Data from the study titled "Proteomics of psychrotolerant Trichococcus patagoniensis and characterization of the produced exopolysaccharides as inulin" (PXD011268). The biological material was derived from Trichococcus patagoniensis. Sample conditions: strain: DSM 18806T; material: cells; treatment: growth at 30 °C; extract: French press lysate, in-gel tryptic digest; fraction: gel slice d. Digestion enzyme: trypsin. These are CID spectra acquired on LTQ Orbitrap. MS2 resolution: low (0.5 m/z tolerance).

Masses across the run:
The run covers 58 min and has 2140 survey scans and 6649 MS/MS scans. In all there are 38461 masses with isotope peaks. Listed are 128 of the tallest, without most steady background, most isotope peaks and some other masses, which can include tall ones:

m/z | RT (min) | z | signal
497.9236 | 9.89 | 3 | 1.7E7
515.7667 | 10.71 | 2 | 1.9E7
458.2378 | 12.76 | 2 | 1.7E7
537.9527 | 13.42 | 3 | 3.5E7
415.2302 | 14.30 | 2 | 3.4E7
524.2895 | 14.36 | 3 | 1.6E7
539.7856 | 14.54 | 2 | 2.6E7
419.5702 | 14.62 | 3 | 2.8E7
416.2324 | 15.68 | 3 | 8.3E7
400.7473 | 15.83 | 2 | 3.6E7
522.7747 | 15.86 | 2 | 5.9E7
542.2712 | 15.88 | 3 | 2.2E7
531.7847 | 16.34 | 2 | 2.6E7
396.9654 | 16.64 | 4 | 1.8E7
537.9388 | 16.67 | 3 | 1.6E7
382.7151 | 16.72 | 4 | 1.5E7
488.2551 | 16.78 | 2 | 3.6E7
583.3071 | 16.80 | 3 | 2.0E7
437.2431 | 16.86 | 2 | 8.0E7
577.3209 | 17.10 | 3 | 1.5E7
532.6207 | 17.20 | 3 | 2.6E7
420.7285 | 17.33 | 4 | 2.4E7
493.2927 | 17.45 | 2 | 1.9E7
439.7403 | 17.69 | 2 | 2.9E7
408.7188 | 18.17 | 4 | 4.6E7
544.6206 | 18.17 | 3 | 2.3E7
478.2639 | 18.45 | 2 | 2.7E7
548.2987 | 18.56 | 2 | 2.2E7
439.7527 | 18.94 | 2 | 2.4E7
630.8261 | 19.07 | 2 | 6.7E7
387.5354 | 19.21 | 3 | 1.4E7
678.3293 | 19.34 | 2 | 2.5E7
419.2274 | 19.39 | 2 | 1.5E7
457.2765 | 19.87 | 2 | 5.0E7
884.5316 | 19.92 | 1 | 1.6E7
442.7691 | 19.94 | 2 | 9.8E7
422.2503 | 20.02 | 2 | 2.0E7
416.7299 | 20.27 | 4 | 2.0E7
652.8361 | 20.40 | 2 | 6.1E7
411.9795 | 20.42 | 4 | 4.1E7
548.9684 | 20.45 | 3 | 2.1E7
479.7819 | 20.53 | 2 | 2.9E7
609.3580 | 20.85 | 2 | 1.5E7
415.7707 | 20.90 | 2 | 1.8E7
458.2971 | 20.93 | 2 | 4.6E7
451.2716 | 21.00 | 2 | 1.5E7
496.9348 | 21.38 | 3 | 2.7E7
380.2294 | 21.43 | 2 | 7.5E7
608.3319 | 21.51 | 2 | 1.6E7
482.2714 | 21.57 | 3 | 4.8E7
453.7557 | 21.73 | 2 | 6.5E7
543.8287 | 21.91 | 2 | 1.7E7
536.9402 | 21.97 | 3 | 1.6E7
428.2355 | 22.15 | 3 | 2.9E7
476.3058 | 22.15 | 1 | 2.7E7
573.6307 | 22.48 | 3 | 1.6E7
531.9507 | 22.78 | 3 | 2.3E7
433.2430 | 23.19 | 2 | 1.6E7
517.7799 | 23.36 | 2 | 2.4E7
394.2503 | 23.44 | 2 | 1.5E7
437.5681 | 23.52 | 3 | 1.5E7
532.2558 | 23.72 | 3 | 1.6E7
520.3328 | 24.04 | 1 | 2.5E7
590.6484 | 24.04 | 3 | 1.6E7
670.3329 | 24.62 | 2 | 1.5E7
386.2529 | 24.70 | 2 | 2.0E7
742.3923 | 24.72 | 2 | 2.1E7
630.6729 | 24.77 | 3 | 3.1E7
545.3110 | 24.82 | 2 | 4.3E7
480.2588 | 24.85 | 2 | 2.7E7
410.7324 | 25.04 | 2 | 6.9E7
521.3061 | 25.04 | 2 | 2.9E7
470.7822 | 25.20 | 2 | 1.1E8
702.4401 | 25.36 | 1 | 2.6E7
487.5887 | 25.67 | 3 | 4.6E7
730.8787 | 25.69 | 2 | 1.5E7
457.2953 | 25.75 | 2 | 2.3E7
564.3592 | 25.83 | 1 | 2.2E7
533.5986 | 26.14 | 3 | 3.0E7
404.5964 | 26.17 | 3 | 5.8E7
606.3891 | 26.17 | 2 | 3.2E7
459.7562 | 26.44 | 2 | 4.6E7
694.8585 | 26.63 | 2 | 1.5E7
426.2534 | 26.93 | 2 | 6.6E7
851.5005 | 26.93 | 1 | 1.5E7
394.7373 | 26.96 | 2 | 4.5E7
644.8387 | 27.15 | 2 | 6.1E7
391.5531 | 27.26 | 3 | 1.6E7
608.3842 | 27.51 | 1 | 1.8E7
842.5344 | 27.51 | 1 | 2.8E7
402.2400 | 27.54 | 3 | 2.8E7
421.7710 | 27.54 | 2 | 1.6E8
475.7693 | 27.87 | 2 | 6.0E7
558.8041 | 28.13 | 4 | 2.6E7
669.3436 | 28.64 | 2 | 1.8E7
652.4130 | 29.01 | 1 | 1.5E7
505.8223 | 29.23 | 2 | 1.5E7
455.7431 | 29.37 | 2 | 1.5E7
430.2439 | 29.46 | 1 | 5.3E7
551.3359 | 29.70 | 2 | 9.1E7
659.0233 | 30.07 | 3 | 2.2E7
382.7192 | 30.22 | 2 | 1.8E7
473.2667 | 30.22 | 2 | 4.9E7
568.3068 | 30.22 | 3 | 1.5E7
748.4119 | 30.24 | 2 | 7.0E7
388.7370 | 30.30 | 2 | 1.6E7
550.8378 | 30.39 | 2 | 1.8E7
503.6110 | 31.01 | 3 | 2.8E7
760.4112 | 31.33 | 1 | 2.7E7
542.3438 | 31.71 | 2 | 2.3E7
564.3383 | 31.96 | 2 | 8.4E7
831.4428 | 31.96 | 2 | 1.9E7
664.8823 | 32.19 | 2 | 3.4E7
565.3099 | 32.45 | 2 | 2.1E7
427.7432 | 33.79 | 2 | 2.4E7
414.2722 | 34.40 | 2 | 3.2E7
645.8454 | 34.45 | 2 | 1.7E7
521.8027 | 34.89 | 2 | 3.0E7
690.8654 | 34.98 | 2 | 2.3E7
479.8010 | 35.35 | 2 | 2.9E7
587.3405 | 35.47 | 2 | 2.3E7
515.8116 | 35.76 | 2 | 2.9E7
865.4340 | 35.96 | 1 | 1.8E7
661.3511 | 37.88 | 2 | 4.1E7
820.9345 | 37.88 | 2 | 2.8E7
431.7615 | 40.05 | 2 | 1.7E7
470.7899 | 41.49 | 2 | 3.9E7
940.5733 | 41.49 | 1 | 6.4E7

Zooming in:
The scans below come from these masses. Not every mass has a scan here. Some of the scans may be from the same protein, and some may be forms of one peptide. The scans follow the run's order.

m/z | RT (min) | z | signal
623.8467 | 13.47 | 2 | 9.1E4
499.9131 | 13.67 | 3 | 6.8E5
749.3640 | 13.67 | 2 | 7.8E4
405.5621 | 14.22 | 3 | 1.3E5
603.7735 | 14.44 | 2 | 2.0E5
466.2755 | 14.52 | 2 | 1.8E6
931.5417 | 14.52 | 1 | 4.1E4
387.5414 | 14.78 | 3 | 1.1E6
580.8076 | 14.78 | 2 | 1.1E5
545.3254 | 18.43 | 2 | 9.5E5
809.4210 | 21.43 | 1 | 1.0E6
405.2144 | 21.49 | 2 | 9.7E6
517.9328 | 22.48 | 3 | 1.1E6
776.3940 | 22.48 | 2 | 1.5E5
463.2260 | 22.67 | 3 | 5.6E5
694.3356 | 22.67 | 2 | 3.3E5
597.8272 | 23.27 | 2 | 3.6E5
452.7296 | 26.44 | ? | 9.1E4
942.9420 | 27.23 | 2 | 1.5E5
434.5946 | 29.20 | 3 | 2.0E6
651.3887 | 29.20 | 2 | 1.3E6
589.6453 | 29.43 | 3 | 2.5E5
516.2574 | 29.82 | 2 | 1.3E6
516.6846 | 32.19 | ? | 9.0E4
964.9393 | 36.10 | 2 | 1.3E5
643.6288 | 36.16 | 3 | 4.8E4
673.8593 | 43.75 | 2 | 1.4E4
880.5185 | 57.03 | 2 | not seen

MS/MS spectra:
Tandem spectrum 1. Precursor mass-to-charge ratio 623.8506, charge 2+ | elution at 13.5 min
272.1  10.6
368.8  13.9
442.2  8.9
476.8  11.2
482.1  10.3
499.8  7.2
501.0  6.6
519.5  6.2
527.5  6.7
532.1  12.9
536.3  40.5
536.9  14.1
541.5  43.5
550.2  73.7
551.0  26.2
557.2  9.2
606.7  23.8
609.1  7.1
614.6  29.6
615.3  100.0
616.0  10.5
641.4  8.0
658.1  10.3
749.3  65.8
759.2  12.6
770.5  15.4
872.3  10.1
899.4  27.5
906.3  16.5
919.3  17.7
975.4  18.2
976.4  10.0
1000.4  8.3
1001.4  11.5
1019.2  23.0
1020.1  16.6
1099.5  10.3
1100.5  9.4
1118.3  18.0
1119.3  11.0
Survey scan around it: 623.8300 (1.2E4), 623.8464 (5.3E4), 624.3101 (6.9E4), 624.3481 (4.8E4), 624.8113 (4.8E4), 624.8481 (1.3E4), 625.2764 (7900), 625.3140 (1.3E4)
Call: KVLTKAEETVE 99%
Peak assignments: 906.3 [y8] | 1019.2 [y9] | 1118.3 [y10] | 442.2 [b4] | 641.4 [b6] | 770.5 [b7] | 899.4 [b8] | 1000.4 [b9] | 1099.5 [b10] | 550.2 [b10²⁺] | 1001.4 [y9-H2O] | 614.6 [parent-H2O²⁺] | 1020.1 [y9 isotope] | 1119.3 [y10 isotope]

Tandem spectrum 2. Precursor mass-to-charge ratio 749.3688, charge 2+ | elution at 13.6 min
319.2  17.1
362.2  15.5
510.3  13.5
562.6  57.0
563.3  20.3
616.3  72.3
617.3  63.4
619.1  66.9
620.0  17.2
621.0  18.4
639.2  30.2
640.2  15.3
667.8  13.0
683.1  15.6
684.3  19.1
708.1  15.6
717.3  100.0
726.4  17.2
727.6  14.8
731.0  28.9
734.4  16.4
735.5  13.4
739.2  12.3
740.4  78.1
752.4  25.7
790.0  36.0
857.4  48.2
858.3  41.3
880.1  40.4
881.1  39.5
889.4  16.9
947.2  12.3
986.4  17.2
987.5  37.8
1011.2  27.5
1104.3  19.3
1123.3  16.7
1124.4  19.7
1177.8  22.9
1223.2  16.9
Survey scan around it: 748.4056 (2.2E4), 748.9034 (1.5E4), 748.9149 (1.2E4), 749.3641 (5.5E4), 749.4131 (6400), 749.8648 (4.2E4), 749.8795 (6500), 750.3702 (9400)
Call: YTESGAVGM[Oxidation]VPDKK 99%
Peak assignments: 790.0 [y7] | 889.4 [y8] | 1104.3 [y11] | 667.8 [y13²⁺] | 708.1 [b7] | 1011.2 [b10] | 1223.2 [b12] | 740.4 [parent-H2O²⁺]

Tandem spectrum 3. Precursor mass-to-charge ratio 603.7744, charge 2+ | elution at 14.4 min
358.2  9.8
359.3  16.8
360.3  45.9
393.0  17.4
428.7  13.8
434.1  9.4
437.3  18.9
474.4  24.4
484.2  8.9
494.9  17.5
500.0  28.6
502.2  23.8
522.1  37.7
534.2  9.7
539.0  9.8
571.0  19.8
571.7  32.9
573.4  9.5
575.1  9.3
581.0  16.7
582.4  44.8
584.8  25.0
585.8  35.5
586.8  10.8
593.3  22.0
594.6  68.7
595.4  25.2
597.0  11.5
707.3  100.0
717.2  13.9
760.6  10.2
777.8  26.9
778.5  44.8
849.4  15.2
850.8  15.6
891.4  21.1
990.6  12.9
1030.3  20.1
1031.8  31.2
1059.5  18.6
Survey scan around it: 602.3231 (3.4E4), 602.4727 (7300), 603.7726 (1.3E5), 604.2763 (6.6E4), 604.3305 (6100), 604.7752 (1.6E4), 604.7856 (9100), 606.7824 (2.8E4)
Call: ADELANAM[Oxidation]EAR 99%
Peak assignments: 522.1 [y4] | 593.3 [y5] | 707.3 [y6] | 778.5 [y7] | 891.4 [y8] | 594.6 [parent-H2O²⁺]

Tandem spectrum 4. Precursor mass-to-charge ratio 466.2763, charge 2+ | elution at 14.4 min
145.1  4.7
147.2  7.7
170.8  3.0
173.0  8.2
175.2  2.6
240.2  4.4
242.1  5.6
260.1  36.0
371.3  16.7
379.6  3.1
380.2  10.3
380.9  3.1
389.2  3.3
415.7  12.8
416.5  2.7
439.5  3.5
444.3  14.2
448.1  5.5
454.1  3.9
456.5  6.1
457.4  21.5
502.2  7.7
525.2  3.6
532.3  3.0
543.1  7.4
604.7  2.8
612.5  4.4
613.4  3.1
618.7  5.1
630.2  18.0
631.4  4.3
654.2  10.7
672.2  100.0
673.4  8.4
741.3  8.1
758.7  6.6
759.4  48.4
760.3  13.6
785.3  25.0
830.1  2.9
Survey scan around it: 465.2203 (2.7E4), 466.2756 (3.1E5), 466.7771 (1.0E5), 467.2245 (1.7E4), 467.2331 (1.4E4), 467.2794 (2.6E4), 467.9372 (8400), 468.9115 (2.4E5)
Call: TAEKLEIK 99%
Peak assignments: 260.1 [y2] | 389.2 [y3] | 502.2 [y4] | 630.2 [y5] | 759.4 [y6] | 380.2 [y6²⁺] | 415.7 [y7²⁺] | 173.0 [b2] | 543.1 [b5] | 672.2 [b6] | 785.3 [b7] | 242.1 [y2-H2O] | 741.3 [y6-H2O] | 525.2 [b5-H2O] | 654.2 [b6-H2O] | 145.1 [a2] | 371.3 [y6-H2O²⁺ or y3-H2O] | 457.4 [parent-H2O²⁺] | 631.4 [y5 isotope] | 673.4 [b6 isotope] | 760.3 [y6 isotope]

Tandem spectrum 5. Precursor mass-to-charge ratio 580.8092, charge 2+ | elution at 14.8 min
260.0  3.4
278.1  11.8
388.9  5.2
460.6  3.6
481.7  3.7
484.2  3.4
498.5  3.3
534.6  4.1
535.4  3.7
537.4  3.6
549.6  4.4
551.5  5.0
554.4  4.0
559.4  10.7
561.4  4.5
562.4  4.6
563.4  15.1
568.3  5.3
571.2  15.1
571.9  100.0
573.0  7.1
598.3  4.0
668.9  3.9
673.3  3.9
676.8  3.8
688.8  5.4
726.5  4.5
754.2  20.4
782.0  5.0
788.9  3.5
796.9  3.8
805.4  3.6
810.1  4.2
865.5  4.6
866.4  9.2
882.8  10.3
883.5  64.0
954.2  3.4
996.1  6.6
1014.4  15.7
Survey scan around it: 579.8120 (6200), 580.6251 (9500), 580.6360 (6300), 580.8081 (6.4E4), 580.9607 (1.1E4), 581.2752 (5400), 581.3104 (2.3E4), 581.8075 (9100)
Call: QLREAGVEMK 98%
Peak assignments: 278.1 [y2] | 563.4 [y5] | 598.3 [b5] | 883.5 [b8] | 1014.4 [b9] | 865.5 [b8-H2O] | 866.4 [b8-NH3] | 571.9 [parent-H2O²⁺]

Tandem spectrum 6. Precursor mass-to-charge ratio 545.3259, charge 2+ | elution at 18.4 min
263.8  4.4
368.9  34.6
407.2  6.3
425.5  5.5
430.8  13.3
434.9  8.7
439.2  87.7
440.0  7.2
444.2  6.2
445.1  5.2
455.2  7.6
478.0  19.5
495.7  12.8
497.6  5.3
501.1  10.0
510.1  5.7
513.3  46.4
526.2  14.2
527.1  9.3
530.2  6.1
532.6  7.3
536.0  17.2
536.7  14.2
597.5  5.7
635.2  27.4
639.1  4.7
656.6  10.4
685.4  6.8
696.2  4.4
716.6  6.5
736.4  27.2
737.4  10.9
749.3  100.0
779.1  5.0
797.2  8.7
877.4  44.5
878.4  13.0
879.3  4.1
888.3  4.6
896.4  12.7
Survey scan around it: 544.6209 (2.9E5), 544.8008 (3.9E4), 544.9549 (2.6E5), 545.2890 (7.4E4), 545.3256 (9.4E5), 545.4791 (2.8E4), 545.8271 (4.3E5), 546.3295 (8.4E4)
Call: VIKNSLM[Oxidation]IR 99%
Peak assignments: 635.2 [y5] | 749.3 [y6] | 877.4 [y7] | 439.2 [y7²⁺] | 495.7 [y8²⁺] | 455.2 [b4] | 530.2 [y4-H2O] | 878.4 [y7 isotope]

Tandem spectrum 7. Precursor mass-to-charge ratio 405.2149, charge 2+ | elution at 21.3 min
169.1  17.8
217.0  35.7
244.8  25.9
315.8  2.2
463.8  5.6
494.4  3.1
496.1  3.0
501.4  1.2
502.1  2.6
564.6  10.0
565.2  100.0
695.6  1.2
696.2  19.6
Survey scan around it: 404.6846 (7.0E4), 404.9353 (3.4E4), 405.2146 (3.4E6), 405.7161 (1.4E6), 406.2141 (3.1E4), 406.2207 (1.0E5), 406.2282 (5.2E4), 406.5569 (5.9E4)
Call: IMAEFAK 98%
Peak assignments: 494.4 [y4] | 565.2 [y5] | 696.2 [y6] | 244.8 [b2] | 315.8 [b3] | 217.0 [a2]

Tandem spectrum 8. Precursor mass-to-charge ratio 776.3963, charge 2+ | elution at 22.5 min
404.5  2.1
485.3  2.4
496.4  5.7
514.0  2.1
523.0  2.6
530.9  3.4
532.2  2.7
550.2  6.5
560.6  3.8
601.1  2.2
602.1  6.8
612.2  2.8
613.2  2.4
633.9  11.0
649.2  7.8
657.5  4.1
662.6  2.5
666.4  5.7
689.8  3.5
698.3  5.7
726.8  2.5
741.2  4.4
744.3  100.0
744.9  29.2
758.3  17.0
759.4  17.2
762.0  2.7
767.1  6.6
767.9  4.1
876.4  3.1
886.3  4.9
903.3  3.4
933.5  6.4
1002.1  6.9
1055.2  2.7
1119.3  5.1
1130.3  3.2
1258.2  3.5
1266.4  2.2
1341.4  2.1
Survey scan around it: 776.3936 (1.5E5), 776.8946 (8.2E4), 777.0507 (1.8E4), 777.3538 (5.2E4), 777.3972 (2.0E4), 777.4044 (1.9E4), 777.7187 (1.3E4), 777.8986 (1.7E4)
Call: GVEFGEGNIVKQM[Oxidation]K 99%
Peak assignments: 550.2 [y4] | 649.2 [y5] | 876.4 [y7] | 933.5 [y8] | 1119.3 [y10] | 1266.4 [y11] | 633.9 [y11²⁺] | 698.3 [y12²⁺] | 903.3 [b9] | 1130.3 [b11] | 744.3 [y6-H2O] | 601.1 [b6-H2O] | 886.3 [b9-NH3]

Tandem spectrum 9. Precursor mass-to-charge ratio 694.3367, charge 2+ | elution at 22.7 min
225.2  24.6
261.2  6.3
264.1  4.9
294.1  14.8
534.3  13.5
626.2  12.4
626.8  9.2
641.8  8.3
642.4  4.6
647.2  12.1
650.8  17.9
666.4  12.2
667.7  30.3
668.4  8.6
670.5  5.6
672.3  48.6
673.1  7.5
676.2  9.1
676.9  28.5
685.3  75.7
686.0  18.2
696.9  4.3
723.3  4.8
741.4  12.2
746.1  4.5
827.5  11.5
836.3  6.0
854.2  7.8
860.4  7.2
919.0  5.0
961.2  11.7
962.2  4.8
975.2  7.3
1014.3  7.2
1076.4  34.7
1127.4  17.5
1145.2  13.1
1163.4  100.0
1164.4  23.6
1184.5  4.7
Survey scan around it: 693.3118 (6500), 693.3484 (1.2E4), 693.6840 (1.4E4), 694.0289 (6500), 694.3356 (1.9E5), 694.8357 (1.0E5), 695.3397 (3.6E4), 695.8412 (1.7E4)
Call: SHSDTNVLC[Carbamidomethyl]LGGK 99%
Peak assignments: 261.2 [y3] | 534.3 [y5] | 647.2 [y6] | 746.1 [y7] | 860.4 [y8] | 961.2 [y9] | 1076.4 [y10] | 1163.4 [y11] | 650.8 [y12²⁺] | 225.2 [b2] | 741.4 [b7] | 854.2 [b8] | 1014.3 [b9] | 1127.4 [b10] | 1184.5 [b11] | 294.1 [b3-H2O] | 723.3 [b7-H2O] | 836.3 [b8-H2O] | 685.3 [parent-H2O²⁺] | 962.2 [y9 isotope] | 1164.4 [y11 isotope]

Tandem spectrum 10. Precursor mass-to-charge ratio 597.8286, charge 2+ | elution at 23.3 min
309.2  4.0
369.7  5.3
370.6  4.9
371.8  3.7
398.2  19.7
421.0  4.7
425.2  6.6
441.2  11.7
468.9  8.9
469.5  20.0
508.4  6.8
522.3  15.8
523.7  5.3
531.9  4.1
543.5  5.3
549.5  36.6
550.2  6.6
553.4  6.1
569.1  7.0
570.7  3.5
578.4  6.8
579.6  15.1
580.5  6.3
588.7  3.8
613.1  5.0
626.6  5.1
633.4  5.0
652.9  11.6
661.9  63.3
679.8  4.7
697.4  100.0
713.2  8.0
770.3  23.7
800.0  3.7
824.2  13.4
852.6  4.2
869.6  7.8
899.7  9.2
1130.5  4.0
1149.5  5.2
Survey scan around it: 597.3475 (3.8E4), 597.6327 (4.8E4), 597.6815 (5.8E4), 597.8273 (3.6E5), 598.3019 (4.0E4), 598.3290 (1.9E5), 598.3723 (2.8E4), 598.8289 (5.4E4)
Call: NPNVPDVQLAK 45%; something unlisted 55%
Peak assignments: 770.3 [y7] | 869.6 [y8] | 425.2 [b4] | 522.3 [b5] | 441.2 [y4-H2O] | 852.6 [y8-NH3] | 309.2 [b3-NH3]

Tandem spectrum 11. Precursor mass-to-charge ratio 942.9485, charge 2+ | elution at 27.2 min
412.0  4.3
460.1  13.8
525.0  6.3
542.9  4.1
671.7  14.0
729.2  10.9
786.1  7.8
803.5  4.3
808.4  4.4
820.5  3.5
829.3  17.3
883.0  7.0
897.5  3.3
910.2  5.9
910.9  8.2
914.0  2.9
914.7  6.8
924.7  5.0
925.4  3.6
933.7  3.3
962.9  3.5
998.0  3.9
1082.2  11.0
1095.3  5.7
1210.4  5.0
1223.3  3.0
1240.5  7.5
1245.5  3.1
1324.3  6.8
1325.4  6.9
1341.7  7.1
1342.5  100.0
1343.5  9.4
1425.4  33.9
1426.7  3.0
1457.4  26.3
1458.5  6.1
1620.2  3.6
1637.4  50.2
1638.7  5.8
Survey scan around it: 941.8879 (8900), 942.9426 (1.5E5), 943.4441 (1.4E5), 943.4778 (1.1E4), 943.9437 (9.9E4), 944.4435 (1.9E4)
Call: GGISIDPYC[Carbamidomethyl]NYGKPDTK 99%
Peak assignments: 460.1 [y4] | 808.4 [y7] | 1082.2 [y9] | 1245.5 [y10] | 1342.5 [y11] | 671.7 [y11²⁺] | 1457.4 [y12] | 729.2 [y12²⁺] | 829.3 [y14²⁺] | 1240.5 [b11] | 1425.4 [b13] | 1637.4 [b15] | 1324.3 [y11-H2O] | 1325.4 [y11-NH3] | 525.0 [b6-H2O] | 1223.3 [b11-NH3] | 933.7 [parent-H2O²⁺] | 1343.5 [y11 isotope] | 1458.5 [y12 isotope]

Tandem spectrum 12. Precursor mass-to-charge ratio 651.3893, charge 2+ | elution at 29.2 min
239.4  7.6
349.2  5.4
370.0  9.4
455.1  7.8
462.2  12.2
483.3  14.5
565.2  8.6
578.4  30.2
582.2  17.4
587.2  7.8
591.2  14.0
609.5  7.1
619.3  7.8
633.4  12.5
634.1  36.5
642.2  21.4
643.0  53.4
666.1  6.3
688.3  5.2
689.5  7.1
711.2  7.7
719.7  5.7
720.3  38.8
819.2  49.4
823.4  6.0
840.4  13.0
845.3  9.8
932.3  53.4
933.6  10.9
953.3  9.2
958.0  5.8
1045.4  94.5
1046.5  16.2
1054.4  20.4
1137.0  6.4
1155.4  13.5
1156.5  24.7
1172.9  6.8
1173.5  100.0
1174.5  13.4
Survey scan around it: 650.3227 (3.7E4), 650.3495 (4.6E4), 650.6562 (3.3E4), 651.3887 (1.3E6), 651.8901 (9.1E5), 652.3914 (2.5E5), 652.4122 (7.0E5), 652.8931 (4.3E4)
Call: KQLLVEELTTK 99%
Peak assignments: 349.2 [y3] | 462.2 [y4] | 591.2 [y5] | 720.3 [y6] | 819.2 [y7] | 932.3 [y8] | 1045.4 [y9] | 1173.5 [y10] | 587.2 [y10²⁺] | 370.0 [b3] | 483.3 [b4] | 582.2 [b5] | 711.2 [b6] | 840.4 [b7] | 953.3 [b8] | 1054.4 [b9] | 1155.4 [b10] | 1156.5 [y10-NH3] | 565.2 [b5-NH3] | 823.4 [b7-NH3] | 455.1 [a4] | 578.4 [b10²⁺ or y10-H2O²⁺] | 642.2 [parent-H2O²⁺] | 1046.5 [y9 isotope] | 1174.5 [y10 isotope]

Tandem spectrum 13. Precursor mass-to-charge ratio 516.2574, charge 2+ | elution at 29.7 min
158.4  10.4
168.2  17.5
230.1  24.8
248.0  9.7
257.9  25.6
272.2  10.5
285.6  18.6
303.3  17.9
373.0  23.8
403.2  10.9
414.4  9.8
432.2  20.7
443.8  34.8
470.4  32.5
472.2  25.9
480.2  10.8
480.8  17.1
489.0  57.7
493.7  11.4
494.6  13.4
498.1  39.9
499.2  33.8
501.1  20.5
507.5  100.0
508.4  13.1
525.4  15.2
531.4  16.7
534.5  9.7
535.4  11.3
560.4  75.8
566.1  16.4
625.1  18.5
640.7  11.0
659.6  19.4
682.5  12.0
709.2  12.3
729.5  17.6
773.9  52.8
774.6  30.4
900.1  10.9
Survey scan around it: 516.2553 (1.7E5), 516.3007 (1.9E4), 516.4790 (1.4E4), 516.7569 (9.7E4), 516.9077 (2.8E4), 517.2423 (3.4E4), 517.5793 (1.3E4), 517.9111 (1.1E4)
Call: WADVAWQR 95%
Peak assignments: 303.3 [y2] | 560.4 [y4] | 659.6 [y5] | 774.6 [y6] | 373.0 [b3] | 472.2 [b4] | 729.5 [b6] | 525.4 [b5-H2O] | 230.1 [a2] | 507.5 [parent-H2O²⁺]

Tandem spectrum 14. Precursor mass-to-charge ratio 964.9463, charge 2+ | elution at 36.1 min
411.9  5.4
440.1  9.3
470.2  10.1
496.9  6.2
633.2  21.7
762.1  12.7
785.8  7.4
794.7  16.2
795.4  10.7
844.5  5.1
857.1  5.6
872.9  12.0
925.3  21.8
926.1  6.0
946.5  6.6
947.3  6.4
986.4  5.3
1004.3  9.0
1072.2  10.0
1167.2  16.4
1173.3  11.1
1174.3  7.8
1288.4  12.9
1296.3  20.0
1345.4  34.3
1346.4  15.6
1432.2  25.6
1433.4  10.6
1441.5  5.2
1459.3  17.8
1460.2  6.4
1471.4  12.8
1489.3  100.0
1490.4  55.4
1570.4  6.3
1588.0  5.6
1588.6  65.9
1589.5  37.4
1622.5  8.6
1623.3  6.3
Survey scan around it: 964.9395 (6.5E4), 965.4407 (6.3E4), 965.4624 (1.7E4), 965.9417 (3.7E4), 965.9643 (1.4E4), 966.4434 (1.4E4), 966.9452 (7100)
Call: IAGVVGSGDTFYEYYC[Carbamidomethyl]K 99%
Peak assignments: 470.2 [y3] | 633.2 [y4] | 762.1 [y5] | 925.3 [y6] | 1072.2 [y7] | 1173.3 [y8] | 1288.4 [y9] | 1345.4 [y10] | 1432.2 [y11] | 1489.3 [y12] | 1588.6 [y13] | 794.7 [y13²⁺] | 844.5 [y14²⁺] | 872.9 [y15²⁺] | 440.1 [b5] | 496.9 [b6] | 857.1 [b10] | 1004.3 [b11] | 1167.2 [b12] | 1296.3 [b13] | 1459.3 [b14] | 1622.5 [b15] | 1471.4 [y12-H2O] | 1570.4 [y13-H2O] | 785.8 [y13-H2O²⁺] | 986.4 [b11-H2O] | 1441.5 [b14-H2O] | 411.9 [a5] | 926.1 [y6 isotope] | 1174.3 [y8 isotope] | 1346.4 [y10 isotope] | 1433.4 [y11 isotope] | 1460.2 [b14 isotope] | 1490.4 [y12 isotope] | 1589.5 [y13 isotope] | 1623.3 [b15 isotope]

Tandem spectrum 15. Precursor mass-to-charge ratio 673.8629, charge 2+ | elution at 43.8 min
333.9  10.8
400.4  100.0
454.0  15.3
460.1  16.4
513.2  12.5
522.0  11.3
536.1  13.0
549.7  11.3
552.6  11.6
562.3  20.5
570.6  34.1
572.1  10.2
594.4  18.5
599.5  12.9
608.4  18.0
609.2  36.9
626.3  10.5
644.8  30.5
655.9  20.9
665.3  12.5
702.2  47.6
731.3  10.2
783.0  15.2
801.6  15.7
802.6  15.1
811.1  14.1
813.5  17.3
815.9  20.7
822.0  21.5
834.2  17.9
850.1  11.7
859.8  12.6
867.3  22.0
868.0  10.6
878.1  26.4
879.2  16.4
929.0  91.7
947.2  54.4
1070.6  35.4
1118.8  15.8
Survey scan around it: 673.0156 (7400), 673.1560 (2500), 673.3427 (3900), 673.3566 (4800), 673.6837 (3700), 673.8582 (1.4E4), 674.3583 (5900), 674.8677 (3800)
Call: EM[Oxidation]PFSLLIPAGR 70%; something unlisted 30%
Peak assignments: 400.4 [y4] | 513.2 [y5] | 626.3 [y6] | 1070.6 [y10] | 536.1 [y10²⁺] | 609.2 [y11²⁺] | 608.4 [b5 or y6-H2O]

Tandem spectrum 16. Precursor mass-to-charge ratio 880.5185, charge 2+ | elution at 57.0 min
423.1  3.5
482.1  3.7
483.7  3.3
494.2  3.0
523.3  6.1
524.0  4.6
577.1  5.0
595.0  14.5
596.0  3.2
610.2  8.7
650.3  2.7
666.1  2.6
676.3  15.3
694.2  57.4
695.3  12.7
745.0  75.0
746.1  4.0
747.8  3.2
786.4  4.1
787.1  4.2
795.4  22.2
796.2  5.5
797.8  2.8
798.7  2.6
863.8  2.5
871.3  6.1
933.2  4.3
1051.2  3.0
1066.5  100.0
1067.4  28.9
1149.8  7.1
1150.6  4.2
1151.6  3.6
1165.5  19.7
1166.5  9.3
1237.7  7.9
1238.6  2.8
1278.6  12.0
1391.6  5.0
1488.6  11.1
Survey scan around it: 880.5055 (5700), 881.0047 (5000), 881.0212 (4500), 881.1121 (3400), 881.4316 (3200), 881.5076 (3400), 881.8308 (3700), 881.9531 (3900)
Call: AVTPILVPLFVSSFNR 90%
Peak assignments: 523.3 [y4] | 610.2 [y5] | 1066.5 [y9] | 1165.5 [y10] | 1278.6 [y11] | 1391.6 [y12] | 1488.6 [y13] | 745.0 [y13²⁺] | 795.4 [y14²⁺] | 482.1 [b5] | 694.2 [b7] | 1150.6 [b11] | 1237.7 [b12] | 786.4 [y14-H2O²⁺] | 676.3 [b7-H2O] | 695.3 [b7 isotope] | 1067.4 [y9 isotope] | 1151.6 [b11 isotope] | 1166.5 [y10 isotope] | 1238.6 [b12 isotope]

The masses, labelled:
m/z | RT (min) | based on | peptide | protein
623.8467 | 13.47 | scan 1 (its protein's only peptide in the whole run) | KVLTKAEETVE | DUF951 family protein (A0A2T5IIH9) (rests on one peptide)
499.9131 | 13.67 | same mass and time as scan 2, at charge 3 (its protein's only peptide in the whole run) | YTESGAVGM[Oxidation]VPDKK | azoR (rests on one peptide)
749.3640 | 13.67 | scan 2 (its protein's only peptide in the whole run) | YTESGAVGM[Oxidation]VPDKK | azoR (rests on one peptide)
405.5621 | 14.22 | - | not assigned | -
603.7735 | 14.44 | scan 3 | ADELANAM[Oxidation]EAR | ecfT
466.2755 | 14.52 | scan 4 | TAEKLEIK | rplJ
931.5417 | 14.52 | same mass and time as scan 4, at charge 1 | TAEKLEIK | rplJ
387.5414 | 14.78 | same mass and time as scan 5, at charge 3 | QLREAGVEMK | rplJ
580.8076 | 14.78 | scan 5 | QLREAGVEMK | rplJ
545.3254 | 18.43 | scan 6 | VIKNSLM[Oxidation]IR | rplJ
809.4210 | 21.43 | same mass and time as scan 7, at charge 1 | IMAEFAK | rplJ
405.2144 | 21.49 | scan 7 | IMAEFAK | rplJ
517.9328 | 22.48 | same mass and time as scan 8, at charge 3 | GVEFGEGNIVKQM[Oxidation]K | ecfT
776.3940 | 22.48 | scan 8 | GVEFGEGNIVKQM[Oxidation]K | ecfT
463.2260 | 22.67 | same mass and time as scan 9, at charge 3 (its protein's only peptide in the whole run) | SHSDTNVLC[Carbamidomethyl]LGGK | Ribose 5-phosphate isomerase B (A0A2T5IGP5) (rests on one peptide)
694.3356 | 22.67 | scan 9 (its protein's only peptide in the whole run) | SHSDTNVLC[Carbamidomethyl]LGGK | Ribose 5-phosphate isomerase B (A0A2T5IGP5) (rests on one peptide)
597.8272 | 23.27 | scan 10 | NPNVPDVQLAK (only a guess) | Glyoxylase-like metal-dependent hydrolase (Beta-lactamase superfamily II) (A0A2T5IF67), if the peptide is right
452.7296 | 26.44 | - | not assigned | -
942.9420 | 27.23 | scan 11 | GGISIDPYC[Carbamidomethyl]NYGKPDTK | queF
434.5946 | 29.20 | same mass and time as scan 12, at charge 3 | KQLLVEELTTK | rplJ
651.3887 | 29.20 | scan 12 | KQLLVEELTTK | rplJ
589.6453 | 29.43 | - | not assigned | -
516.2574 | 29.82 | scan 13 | WADVAWQR | queF
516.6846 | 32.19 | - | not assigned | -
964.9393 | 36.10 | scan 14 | IAGVVGSGDTFYEYYC[Carbamidomethyl]K | Flavodoxin (A0A2T5IQ10)
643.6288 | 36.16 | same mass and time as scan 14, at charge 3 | IAGVVGSGDTFYEYYC[Carbamidomethyl]K | Flavodoxin (A0A2T5IQ10)
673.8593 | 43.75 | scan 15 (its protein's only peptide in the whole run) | EM[Oxidation]PFSLLIPAGR (uncertain) | addA, if the peptide is right (rests on one peptide)
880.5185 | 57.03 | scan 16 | AVTPILVPLFVSSFNR | ecfT

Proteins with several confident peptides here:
- Scans 3, 8 and 16: 3 peptides of Energy-coupling factor transporter transmembrane protein EcfT (ecfT, A0A2T5IHJ6). These scans cover residues 186-226 of its 265 residues.
- Scans 4, 5, 6, 7 and 12: 5 peptides of Large ribosomal subunit protein uL10 (rplJ, A0A2T5IJD6). These scans cover residues 9-19, 45-63 and 96-110 of its 166 residues.
- Scans 11 and 13: 2 peptides of NADPH-dependent 7-cyano-7-deazaguanine reductase (queF, A0A2T5IBA1). These scans cover residues 128-152 of its 166 residues.